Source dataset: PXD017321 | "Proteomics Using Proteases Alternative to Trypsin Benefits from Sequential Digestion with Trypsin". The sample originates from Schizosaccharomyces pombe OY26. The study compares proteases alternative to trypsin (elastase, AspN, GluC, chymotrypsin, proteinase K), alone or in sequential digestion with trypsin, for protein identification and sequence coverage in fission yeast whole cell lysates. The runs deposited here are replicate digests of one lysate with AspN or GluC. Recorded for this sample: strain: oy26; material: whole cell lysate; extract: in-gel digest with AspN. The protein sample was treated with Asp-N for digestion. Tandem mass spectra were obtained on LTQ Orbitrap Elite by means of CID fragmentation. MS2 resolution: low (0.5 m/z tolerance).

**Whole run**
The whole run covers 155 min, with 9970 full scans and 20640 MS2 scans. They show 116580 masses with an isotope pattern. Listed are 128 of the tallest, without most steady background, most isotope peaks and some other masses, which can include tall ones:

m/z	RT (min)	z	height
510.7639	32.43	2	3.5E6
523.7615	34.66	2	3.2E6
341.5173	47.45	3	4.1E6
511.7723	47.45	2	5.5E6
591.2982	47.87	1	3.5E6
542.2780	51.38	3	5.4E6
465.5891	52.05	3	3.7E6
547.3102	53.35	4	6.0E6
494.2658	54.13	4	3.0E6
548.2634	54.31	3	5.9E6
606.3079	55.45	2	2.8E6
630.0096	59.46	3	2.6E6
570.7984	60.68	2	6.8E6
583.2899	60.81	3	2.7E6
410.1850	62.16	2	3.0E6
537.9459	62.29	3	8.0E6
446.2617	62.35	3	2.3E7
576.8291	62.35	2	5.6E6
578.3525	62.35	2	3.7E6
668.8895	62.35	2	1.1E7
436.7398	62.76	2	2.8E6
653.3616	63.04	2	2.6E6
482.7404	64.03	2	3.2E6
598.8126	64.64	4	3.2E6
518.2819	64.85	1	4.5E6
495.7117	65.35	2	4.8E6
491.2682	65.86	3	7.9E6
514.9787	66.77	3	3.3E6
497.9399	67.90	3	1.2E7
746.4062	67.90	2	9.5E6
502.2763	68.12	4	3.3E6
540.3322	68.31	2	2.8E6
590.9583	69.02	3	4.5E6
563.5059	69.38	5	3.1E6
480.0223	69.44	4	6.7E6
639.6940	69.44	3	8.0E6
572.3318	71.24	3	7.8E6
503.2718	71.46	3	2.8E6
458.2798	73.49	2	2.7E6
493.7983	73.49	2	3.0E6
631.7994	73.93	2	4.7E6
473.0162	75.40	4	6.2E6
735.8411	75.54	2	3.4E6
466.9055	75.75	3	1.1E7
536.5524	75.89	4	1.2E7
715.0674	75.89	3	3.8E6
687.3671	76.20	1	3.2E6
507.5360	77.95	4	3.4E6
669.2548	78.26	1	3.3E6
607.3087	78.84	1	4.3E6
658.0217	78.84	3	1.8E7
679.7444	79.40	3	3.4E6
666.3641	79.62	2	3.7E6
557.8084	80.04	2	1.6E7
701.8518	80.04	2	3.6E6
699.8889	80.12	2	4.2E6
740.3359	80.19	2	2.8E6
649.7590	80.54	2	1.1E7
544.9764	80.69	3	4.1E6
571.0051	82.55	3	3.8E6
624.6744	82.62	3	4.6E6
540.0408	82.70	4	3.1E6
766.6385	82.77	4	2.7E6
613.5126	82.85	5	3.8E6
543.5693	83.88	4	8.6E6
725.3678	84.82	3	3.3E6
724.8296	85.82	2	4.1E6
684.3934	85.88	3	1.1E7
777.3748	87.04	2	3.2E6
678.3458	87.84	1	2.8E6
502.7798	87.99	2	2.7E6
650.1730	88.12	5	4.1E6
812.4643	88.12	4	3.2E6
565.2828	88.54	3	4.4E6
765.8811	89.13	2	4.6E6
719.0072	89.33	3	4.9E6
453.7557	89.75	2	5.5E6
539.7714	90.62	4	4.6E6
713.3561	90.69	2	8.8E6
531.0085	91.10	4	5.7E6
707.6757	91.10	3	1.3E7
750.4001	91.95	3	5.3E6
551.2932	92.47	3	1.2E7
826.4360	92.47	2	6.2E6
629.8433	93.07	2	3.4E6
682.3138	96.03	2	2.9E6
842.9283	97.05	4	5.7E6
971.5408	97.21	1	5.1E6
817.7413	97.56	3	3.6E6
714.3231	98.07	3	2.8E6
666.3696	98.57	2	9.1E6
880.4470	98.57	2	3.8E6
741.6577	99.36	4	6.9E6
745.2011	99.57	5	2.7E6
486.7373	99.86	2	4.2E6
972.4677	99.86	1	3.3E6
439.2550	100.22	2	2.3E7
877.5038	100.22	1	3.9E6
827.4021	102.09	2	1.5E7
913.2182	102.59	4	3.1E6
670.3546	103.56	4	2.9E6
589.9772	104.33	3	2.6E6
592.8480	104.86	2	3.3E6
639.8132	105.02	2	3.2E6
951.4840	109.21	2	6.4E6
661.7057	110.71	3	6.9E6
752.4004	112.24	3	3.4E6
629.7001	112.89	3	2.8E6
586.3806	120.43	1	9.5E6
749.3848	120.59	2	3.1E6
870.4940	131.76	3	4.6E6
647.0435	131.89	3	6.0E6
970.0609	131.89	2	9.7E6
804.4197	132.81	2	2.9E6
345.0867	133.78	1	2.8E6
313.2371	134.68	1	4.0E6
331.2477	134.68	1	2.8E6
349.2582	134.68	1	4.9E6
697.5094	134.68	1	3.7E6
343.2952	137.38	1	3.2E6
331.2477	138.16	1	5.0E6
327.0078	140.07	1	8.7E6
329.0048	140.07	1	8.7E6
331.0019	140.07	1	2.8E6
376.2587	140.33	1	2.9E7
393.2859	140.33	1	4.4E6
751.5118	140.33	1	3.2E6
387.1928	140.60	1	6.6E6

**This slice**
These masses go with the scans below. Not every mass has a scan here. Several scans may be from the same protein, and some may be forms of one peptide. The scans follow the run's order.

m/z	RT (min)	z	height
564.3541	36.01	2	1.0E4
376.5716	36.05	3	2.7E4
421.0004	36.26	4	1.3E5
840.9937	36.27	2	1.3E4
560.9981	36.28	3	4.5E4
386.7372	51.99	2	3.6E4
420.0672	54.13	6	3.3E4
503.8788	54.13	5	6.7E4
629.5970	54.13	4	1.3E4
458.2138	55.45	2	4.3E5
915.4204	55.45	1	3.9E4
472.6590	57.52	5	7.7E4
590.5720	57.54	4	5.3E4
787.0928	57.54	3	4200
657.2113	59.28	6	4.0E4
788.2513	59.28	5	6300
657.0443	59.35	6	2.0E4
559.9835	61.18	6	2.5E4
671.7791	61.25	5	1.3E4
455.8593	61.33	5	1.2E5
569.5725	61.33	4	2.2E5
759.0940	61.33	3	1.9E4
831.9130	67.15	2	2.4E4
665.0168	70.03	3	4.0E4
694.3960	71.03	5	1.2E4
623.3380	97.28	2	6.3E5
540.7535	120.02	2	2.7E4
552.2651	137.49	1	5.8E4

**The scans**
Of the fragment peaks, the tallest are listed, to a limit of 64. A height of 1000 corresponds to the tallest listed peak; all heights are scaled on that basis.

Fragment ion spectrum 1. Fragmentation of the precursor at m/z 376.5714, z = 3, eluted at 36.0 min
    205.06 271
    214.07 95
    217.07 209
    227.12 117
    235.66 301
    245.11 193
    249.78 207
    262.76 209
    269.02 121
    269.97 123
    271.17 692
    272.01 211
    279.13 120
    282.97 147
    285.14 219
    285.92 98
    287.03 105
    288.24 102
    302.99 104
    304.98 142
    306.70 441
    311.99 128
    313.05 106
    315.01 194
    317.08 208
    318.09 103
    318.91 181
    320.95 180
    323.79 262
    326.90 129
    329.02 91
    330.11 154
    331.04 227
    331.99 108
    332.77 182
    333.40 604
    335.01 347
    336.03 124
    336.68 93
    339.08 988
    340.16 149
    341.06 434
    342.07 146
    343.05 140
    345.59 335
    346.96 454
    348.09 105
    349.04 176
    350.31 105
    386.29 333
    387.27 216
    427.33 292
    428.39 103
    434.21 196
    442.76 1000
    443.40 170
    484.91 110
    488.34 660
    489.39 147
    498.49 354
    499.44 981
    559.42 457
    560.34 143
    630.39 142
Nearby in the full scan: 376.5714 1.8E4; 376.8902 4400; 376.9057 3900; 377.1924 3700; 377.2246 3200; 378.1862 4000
Proposed sequence: RAKAAAATVRL
Confidence: secure, 99%
Protein: Large ribosomal subunit protein eL8 (rpl8, O13672)
Fragment ions:
249.78 b_5²⁺
288.24 y_2
320.95 b_7²⁺
427.33 b_4
428.39 b_4 iso1
488.34 y_4
489.39 y_4 iso1
559.42 y_5
560.34 y_5 iso1
630.39 y_6

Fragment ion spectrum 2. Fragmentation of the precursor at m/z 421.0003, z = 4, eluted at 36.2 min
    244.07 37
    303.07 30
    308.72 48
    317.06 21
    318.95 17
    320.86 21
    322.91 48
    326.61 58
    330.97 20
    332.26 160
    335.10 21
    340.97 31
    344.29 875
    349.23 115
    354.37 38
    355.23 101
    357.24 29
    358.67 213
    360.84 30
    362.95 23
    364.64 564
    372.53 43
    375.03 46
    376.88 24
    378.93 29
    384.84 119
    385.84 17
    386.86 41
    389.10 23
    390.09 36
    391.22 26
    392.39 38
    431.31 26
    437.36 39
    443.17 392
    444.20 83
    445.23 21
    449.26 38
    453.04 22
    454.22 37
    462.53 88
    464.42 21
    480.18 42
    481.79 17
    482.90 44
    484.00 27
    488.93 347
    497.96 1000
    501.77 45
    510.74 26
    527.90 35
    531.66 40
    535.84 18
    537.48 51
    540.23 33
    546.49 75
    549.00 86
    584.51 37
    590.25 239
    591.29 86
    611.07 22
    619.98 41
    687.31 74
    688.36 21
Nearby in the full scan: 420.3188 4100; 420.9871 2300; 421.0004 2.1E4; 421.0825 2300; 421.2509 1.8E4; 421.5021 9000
Proposed sequence: APKSKKVAPSPFAQPK
Confidence: secure, 99%
Protein: Large ribosomal subunit protein eL8 (rpl8, O13672)
Fragment ions:
244.07 y_2
332.26 b_10³⁺
344.29 y_6²⁺
355.23 y_3-NH3
364.64 b_11³⁺
443.17 y_4
444.20 y_4 iso1
488.93 b_10-H2O²⁺
497.96 b_10²⁺
590.25 y_5
591.29 y_5 iso1
687.31 y_6
688.36 y_6 iso1

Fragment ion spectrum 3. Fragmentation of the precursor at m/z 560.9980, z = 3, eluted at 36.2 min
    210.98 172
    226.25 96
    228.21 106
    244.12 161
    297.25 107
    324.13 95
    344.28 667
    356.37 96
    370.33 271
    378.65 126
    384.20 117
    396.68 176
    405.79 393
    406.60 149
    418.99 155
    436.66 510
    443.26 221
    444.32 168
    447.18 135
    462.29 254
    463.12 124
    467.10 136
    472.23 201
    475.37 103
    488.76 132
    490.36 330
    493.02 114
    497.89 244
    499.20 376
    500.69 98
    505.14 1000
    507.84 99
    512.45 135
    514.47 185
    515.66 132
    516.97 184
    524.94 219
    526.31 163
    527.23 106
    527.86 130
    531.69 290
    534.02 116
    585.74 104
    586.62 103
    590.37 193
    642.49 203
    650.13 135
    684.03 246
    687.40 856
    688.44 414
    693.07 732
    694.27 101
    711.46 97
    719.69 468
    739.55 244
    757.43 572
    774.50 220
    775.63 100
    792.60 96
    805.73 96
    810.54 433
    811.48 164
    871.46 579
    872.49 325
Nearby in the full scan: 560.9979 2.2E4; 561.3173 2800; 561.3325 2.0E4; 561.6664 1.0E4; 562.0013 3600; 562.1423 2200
Same neutral mass as scan 2, in a different charge state and at about the same time. Shared peaks include that scan's b_10²⁺, y_2, y_4, y_5, y_6 and y_6²⁺.
Proposed sequence: APKSKKVAPSPFAQPK
Confidence: secure, 99%
Protein: Large ribosomal subunit protein eL8 (rpl8, O13672)
Fragment ions:
244.12 y_2
297.25 b_3
344.28 y_6²⁺
370.33 b_7²⁺
384.20 b_4
405.79 b_8²⁺
436.66 y_8²⁺
443.26 y_4
472.23 y_9²⁺
497.89 b_10²⁺
505.14 y_14³⁺
590.37 y_5
687.40 y_6
688.44 y_6 iso1
693.07 y_13²⁺
719.69 b_14²⁺
739.55 b_7
757.43 y_14²⁺ or y_7-NH3
774.50 y_7
775.63 y_7 iso1
805.73 y_15²⁺
810.54 b_8
811.48 b_8 iso1
871.46 y_8
872.49 y_8 iso1

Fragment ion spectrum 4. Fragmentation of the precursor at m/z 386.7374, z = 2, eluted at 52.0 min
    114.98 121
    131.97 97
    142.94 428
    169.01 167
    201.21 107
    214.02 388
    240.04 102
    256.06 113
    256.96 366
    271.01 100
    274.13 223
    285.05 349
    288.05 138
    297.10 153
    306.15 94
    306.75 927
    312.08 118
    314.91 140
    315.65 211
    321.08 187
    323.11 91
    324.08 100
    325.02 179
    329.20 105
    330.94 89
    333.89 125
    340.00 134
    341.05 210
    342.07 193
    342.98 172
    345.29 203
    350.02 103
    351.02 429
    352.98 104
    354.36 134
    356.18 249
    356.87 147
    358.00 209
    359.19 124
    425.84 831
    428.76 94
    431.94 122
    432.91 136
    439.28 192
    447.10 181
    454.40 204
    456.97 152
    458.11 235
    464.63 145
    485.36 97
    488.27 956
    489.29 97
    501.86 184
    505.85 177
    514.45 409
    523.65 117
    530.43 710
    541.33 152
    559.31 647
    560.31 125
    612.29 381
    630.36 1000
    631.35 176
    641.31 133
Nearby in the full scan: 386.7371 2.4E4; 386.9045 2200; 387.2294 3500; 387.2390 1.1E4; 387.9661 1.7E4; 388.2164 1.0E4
Compared with scan 1, the neutral mass is about 355.23 Da lighter. The peaks in common include that scan's y_2, y_4, y_5 and y_6.
Proposed sequence: AAAATVRL
Confidence: secure, 99%
Protein: Large ribosomal subunit protein eL8 (rpl8, O13672)
Fragment ions:
114.98 a_2
131.97 y_1
142.94 b_2
214.02 b_3
285.05 b_4
288.05 y_2
488.27 y_4
489.29 y_4 iso1
541.33 y_5-H2O
559.31 y_5
560.31 y_5 iso1
630.36 y_6
631.35 y_6 iso1
641.31 b_7

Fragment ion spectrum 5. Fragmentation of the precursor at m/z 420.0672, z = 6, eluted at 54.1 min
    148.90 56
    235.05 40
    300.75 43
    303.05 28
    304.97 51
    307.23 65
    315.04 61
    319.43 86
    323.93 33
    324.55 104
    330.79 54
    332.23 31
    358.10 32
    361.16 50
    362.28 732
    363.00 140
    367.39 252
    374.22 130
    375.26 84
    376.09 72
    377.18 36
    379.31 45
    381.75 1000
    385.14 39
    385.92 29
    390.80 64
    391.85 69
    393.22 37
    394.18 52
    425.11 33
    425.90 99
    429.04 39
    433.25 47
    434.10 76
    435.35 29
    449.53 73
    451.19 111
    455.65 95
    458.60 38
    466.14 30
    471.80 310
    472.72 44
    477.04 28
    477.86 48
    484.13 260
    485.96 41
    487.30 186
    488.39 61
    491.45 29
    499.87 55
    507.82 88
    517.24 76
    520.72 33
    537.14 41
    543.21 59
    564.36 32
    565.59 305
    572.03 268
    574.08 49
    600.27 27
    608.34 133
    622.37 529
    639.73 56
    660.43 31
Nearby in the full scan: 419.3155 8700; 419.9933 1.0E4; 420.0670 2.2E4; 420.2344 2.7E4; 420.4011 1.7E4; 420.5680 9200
Proposed sequence: DESRRKWGGGIMGGKTQALLAKR
Confidence: secure, 99%
Protein: Large ribosomal subunit protein eL8 (rpl8, O13672)
Fragment ions:
332.23 b_3
374.22 y_3
381.75 y_11³⁺
487.30 y_4
565.59 b_10²⁺
572.03 y_11²⁺

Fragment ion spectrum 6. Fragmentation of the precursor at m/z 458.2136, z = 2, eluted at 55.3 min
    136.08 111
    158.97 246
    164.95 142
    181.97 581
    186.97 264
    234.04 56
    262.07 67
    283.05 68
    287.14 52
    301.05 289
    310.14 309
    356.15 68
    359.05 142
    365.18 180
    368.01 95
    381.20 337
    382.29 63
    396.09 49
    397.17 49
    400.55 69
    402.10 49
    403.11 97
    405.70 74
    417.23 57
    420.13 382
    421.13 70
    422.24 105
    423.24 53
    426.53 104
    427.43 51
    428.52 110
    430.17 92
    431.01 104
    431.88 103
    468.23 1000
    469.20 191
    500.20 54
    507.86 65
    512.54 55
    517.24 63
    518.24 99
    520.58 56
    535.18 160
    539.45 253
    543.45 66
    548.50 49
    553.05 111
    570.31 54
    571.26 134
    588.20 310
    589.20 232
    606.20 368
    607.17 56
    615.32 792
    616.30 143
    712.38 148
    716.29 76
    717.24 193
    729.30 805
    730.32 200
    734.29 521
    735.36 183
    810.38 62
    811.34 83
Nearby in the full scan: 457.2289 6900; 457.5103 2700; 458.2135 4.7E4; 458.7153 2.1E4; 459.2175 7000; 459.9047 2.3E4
Proposed sequence: DANFSAKY
Confidence: secure, 99%
Protein: Large ribosomal subunit protein eL8 (rpl8, O13672)
Fragment ions:
136.08 immonium Y
158.97 a_2
181.97 y_1
186.97 b_2
283.05 b_3-H2O
301.05 b_3
310.14 y_2
365.18 y_6²⁺
381.20 y_3
382.29 y_3 iso1
430.17 b_4-H2O
431.01 b_4-NH3
468.23 y_4
469.20 y_4 iso1
517.24 b_5-H2O
535.18 b_5
588.20 b_6-H2O
606.20 b_6
607.17 b_6 iso1
615.32 y_5
616.30 y_5 iso1
716.29 b_7-H2O
717.24 b_7-NH3
729.30 y_6
730.32 y_6 iso1
734.29 b_7
735.36 b_7 iso1

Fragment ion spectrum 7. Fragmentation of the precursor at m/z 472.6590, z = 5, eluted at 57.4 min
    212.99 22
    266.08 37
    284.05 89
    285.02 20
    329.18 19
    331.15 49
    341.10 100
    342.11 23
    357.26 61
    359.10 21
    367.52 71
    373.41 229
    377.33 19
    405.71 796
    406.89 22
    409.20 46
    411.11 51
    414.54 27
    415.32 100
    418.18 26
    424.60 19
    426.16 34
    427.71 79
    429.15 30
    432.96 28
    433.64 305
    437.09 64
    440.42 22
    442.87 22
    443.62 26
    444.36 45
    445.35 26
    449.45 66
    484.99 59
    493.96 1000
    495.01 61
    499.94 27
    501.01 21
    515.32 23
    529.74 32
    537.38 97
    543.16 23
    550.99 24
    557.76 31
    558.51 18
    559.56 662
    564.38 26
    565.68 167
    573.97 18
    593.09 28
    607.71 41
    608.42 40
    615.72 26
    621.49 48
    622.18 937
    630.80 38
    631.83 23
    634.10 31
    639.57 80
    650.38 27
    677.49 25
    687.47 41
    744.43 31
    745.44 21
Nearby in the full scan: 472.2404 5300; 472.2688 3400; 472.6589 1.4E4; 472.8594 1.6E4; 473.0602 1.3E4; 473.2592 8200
Compared with scan 5, this peptide measures about 156.10 Da lighter. The peaks in common include scan 5's b_10²⁺. Moved by the same mass, divided by the ion's charge: scan 5's y_4 to 331.15 (y_3 here), y_11²⁺ to 493.96 (y_10²⁺ here).
Proposed sequence: DESRRKWGGGIMGGKTQALLAK
Confidence: probable, 90%
Protein: Large ribosomal subunit protein eL8 (rpl8, O13672)
Fragment ions:
331.15 y_3
415.32 b_11³⁺
444.36 y_4
493.96 y_10²⁺
515.32 y_5
559.56 y_11²⁺
565.68 b_10²⁺
622.18 b_11²⁺
639.57 b_18³⁺

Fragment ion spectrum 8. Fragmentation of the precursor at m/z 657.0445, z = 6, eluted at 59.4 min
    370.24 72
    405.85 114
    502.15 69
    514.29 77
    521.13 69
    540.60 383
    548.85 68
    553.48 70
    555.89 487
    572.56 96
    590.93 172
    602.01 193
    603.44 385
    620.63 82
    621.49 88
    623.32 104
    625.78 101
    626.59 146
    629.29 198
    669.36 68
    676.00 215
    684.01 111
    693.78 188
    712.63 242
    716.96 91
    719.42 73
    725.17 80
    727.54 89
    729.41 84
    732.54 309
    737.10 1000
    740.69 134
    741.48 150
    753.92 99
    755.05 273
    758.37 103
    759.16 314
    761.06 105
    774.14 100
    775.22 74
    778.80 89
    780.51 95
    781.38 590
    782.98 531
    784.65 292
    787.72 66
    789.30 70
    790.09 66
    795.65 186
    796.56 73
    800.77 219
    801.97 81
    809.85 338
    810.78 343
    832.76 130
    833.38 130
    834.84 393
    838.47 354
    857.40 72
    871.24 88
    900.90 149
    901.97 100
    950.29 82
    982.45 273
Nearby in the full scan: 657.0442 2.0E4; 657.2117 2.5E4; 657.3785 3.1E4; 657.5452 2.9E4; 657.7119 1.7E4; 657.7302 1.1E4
Relative to scan 3, the neutral mass is about 2256.25 Da heavier. The peaks in common include scan 3's b_7²⁺, b_8²⁺ and b_14²⁺.
Proposed sequence: APKSKKVAPSPFAQPKAAKTTKNPLFVSRPRSFGIGQ
Confidence: probable, 90%
Protein: Large ribosomal subunit protein eL8 (rpl8, O13672)
Fragment ions:
370.24 b_7²⁺
405.85 b_8²⁺
521.13 y_5
669.36 y_18³⁺
676.00 y_12²⁺
719.42 b_14²⁺
732.54 y_13²⁺

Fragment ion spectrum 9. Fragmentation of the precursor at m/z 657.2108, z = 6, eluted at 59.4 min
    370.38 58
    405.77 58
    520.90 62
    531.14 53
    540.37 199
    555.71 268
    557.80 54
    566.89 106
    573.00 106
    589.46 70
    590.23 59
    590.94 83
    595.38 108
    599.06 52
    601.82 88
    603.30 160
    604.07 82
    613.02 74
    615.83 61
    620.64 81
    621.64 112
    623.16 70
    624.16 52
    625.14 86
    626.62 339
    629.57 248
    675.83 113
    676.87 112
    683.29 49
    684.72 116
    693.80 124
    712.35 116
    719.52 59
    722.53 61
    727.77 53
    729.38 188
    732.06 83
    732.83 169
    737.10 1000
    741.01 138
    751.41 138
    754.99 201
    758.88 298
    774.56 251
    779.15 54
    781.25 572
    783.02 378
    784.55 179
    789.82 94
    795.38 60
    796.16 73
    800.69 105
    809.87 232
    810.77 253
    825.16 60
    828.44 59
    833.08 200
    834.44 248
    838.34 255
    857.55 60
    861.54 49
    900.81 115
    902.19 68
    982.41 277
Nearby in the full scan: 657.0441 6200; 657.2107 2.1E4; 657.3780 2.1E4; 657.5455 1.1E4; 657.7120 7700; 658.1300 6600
Proposed sequence: APKSKKVAPSPFAQPKAAKTTKNPLFVSRPRSFGIGQ selected as M+1
Confidence: probable, 85%
Also possible: none of these [outside chance, 15%]
Protein: Large ribosomal subunit protein eL8 (rpl8, O13672)
Fragment ions:
370.38 b_7²⁺
405.77 b_8²⁺
719.52 b_14²⁺
722.53 b_7-NH3
781.25 y_14²⁺
834.44 y_23³⁺
861.54 y_8
900.81 y_25³⁺
902.19 y_16²⁺

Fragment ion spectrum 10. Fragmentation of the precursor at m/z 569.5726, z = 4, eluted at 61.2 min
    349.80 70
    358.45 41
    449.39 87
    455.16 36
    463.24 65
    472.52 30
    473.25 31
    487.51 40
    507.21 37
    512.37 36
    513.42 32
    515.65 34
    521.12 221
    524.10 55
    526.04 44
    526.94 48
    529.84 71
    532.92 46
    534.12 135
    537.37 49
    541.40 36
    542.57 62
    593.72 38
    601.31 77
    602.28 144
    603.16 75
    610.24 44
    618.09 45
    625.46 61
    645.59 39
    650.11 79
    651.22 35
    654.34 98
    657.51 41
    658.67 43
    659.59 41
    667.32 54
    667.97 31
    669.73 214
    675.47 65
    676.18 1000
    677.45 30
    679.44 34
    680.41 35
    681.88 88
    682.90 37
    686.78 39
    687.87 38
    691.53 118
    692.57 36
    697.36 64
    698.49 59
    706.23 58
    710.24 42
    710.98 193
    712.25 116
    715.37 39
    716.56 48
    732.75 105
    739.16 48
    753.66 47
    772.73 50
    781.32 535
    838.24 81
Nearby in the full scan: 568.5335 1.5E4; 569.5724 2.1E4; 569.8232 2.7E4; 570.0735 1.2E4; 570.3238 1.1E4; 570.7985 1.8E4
Proposed sequence: AAKTTKNPLFVSRPRSFGIGQ
Confidence: secure, 99%
Protein: Large ribosomal subunit protein eL8 (rpl8, O13672)
Fragment ions:
473.25 b_5
521.12 y_5 or y_14³⁺
601.31 b_6
602.28 y_11²⁺
676.18 y_12²⁺
691.53 b_19³⁺
715.37 b_7
732.75 y_13²⁺
781.32 y_14²⁺
838.24 y_15²⁺

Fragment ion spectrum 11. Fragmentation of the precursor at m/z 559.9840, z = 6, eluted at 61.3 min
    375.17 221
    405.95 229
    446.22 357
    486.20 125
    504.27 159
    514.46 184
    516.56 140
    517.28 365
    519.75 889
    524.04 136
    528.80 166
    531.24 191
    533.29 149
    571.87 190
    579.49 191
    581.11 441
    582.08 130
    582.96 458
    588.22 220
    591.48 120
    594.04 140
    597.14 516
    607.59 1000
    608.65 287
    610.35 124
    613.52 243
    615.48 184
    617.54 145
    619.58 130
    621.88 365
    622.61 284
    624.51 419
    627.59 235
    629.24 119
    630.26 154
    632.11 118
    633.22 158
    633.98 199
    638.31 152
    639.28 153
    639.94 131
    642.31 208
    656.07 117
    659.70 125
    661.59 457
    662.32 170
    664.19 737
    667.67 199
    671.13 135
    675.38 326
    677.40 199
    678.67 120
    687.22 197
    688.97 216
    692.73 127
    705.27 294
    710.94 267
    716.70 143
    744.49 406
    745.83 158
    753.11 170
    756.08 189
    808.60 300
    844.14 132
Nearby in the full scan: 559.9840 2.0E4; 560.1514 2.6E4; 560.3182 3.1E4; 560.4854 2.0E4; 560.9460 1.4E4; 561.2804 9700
Proposed sequence: DESRRKWGGGIMGGKTQALLAKRAKAAAATVR
Confidence: probable, 90%
Protein: Large ribosomal subunit protein eL8 (rpl8, O13672)
Fragment ions:
375.17 y_3
446.22 y_4
517.28 y_5
588.22 y_6
607.59 y_12²⁺
621.88 b_11²⁺
661.59 y_20³⁺
744.49 b_14²⁺

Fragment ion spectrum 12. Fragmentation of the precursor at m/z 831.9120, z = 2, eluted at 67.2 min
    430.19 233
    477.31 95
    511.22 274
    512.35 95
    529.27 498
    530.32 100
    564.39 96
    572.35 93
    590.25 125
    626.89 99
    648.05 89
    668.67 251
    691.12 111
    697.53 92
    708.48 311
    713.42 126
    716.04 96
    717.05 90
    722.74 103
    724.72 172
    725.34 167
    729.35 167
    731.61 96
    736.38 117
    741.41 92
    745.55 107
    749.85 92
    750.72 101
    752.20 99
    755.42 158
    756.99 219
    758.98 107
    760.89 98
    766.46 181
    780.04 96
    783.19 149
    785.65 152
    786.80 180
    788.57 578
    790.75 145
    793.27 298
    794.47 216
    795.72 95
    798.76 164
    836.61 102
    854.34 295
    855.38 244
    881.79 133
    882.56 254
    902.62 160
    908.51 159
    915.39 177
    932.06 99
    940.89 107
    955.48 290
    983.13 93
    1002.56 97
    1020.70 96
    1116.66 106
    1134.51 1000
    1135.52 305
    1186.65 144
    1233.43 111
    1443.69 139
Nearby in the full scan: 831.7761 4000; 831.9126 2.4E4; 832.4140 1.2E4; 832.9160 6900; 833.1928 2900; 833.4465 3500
Proposed sequence: DVSKVPEVTGSSSGISGG
Confidence: secure, 99%
Protein: UBX domain-containing protein 3 (ubx3, Q9UT81)
Fragment ions:
430.19 b_4
477.31 y_6
511.22 b_5-H2O
529.27 b_5
530.32 b_5 iso1
564.39 y_7
708.48 y_9
755.42 b_7
854.34 b_8
908.51 y_11
955.48 b_9
1134.51 y_13
1135.52 y_13 iso1
1186.65 b_12
1233.43 y_14
1443.69 b_15

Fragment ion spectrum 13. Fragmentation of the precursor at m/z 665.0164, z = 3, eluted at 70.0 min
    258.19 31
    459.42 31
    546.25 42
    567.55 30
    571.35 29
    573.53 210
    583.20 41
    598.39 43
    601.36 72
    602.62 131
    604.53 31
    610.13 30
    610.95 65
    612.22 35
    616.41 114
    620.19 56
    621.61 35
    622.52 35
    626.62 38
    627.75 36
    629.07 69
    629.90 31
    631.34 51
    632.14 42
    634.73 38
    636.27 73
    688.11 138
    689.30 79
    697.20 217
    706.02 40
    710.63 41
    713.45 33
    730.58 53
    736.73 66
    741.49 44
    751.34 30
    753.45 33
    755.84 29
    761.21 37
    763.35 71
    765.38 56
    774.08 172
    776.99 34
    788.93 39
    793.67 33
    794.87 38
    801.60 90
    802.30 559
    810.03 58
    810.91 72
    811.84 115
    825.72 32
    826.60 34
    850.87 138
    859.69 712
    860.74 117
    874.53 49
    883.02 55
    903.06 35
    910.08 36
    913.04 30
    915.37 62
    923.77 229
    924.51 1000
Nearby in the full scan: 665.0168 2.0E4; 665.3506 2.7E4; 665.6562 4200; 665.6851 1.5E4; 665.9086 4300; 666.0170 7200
Proposed sequence: DILEKARQHTISPLDEQ
Confidence: secure, 99%
Protein: UBX domain-containing protein 3 (ubx3, Q9UT81)
Fragment ions:
573.53 b_15³⁺
601.36 y_5
616.41 b_16³⁺
688.11 b_12-H2O²⁺ or y_6
697.20 b_12²⁺
801.60 y_7
802.30 b_14²⁺
850.87 b_15-H2O²⁺ or b_15-NH3²⁺
859.69 b_15²⁺

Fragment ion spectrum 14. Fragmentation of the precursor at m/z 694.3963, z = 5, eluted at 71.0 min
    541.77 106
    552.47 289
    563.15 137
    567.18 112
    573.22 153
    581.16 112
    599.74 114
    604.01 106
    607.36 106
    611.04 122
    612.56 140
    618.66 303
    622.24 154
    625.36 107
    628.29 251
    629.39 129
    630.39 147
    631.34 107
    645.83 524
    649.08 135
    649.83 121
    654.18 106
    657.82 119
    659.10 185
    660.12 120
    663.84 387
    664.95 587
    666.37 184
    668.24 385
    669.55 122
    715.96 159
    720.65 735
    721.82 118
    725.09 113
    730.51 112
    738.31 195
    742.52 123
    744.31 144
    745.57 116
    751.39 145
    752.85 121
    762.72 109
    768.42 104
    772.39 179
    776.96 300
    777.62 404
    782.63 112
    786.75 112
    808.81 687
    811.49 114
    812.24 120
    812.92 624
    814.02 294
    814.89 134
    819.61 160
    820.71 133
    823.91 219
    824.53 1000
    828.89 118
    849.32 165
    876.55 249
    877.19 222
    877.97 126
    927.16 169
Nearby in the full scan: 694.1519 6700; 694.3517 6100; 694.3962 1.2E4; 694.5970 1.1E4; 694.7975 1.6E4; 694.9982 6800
Proposed sequence: DESRRKWGGGIMGGKTQALLAKRAKAAAATVRL
Confidence: probable, 90%
Protein: Large ribosomal subunit protein eL8 (rpl8, O13672)
Fragment ions:
618.66 y_18³⁺
630.39 y_6
720.65 y_14²⁺
772.39 y_8 or b_6
808.81 b_15²⁺
812.92 y_16²⁺
876.55 y_17²⁺
927.16 y_18²⁺

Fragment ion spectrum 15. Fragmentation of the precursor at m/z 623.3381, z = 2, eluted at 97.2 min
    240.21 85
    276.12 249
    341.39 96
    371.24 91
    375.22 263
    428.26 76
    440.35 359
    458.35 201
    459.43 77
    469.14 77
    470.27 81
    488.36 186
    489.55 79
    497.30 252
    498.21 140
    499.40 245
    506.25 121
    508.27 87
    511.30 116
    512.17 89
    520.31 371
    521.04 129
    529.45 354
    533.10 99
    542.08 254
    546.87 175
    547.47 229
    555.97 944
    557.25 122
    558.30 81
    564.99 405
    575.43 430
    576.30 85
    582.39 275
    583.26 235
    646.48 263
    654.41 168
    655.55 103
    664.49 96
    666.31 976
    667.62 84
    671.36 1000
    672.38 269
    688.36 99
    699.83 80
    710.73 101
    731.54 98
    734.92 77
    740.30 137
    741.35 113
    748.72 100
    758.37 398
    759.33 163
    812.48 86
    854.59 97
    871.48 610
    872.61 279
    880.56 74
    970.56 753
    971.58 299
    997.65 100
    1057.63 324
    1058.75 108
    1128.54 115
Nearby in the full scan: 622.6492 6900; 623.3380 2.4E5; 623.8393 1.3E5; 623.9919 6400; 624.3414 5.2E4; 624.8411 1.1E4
Proposed sequence: DKNELASIVSAV
Confidence: secure, 99%
Protein: Large ribosomal subunit protein eL8 (rpl8, O13672)
Fragment ions:
276.12 y_3
375.22 y_4
469.14 b_4-H2O
470.27 b_4-NH3 or y_5-H2O
488.36 y_5
489.55 y_5 iso1
529.45 b_10²⁺
564.99 b_11²⁺
575.43 y_6
576.30 y_6 iso1
582.39 b_5-H2O
646.48 y_7
654.41 b_6-NH3
671.36 b_6
672.38 b_6 iso1
740.30 b_7-H2O
758.37 b_7
759.33 b_7 iso1
871.48 b_8
872.61 b_8 iso1
970.56 b_9
971.58 b_9 iso1
1057.63 b_10
1058.75 b_10 iso1
1128.54 b_11

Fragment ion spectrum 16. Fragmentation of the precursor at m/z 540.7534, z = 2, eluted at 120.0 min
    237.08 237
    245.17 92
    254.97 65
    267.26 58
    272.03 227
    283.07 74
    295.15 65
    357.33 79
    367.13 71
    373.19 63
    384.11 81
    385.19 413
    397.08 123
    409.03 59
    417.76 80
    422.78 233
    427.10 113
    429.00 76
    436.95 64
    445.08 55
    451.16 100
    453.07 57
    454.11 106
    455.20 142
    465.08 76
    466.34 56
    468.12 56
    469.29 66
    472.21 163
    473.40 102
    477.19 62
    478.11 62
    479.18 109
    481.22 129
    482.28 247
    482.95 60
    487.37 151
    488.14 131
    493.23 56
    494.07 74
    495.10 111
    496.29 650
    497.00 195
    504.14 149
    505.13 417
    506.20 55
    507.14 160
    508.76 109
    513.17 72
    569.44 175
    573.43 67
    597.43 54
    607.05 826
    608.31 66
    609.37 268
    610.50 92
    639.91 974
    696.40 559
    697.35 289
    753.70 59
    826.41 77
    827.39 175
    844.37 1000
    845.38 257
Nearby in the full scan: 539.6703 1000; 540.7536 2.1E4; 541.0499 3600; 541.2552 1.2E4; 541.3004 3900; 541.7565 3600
Proposed sequence: no reliable match

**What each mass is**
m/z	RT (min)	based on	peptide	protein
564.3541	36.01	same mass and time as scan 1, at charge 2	RAKAAAATVRL	rpl8
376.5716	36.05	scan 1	RAKAAAATVRL	rpl8
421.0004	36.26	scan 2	APKSKKVAPSPFAQPK	rpl8
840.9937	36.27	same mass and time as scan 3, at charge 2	APKSKKVAPSPFAQPK	rpl8
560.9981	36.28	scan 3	APKSKKVAPSPFAQPK	rpl8
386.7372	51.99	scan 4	AAAATVRL	rpl8
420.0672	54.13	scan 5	DESRRKWGGGIMGGKTQALLAKR	rpl8
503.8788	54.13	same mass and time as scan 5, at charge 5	DESRRKWGGGIMGGKTQALLAKR	rpl8
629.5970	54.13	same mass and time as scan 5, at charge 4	DESRRKWGGGIMGGKTQALLAKR	rpl8
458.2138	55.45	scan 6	DANFSAKY	rpl8
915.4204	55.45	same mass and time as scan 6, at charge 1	DANFSAKY	rpl8
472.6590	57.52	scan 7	DESRRKWGGGIMGGKTQALLAK	rpl8
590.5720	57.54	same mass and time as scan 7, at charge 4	DESRRKWGGGIMGGKTQALLAK	rpl8
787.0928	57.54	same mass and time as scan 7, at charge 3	DESRRKWGGGIMGGKTQALLAK	rpl8
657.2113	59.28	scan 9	APKSKKVAPSPFAQPKAAKTTKNPLFVSRPRSFGIGQ selected as M+1	rpl8
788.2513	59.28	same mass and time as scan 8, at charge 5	APKSKKVAPSPFAQPKAAKTTKNPLFVSRPRSFGIGQ	rpl8
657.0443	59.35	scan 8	APKSKKVAPSPFAQPKAAKTTKNPLFVSRPRSFGIGQ	rpl8
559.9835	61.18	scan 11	DESRRKWGGGIMGGKTQALLAKRAKAAAATVR	rpl8
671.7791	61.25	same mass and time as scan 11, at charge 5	DESRRKWGGGIMGGKTQALLAKRAKAAAATVR	rpl8
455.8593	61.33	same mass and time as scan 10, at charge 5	AAKTTKNPLFVSRPRSFGIGQ	rpl8
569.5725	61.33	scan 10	AAKTTKNPLFVSRPRSFGIGQ	rpl8
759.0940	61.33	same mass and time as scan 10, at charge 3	AAKTTKNPLFVSRPRSFGIGQ	rpl8
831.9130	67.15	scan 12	DVSKVPEVTGSSSGISGG	ubx3
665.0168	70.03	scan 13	DILEKARQHTISPLDEQ	ubx3
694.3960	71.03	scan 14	DESRRKWGGGIMGGKTQALLAKRAKAAAATVRL	rpl8
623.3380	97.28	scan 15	DKNELASIVSAV	rpl8
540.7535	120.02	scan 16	unassigned	-
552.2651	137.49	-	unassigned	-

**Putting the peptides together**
- Scans 1, 2, 3, 4, 5, 6, 7, 8, 9, 10, 11, 14 and 15: 11 peptides of Large ribosomal subunit protein eL8 (rpl8, O13672). These scans cover residues 2-38 and 207-259 of its 259 residues.
- Scans 12 and 13: 2 peptides of UBX domain-containing protein 3 (ubx3, Q9UT81). These scans cover residues 56-73 and 145-161 of its 410 residues.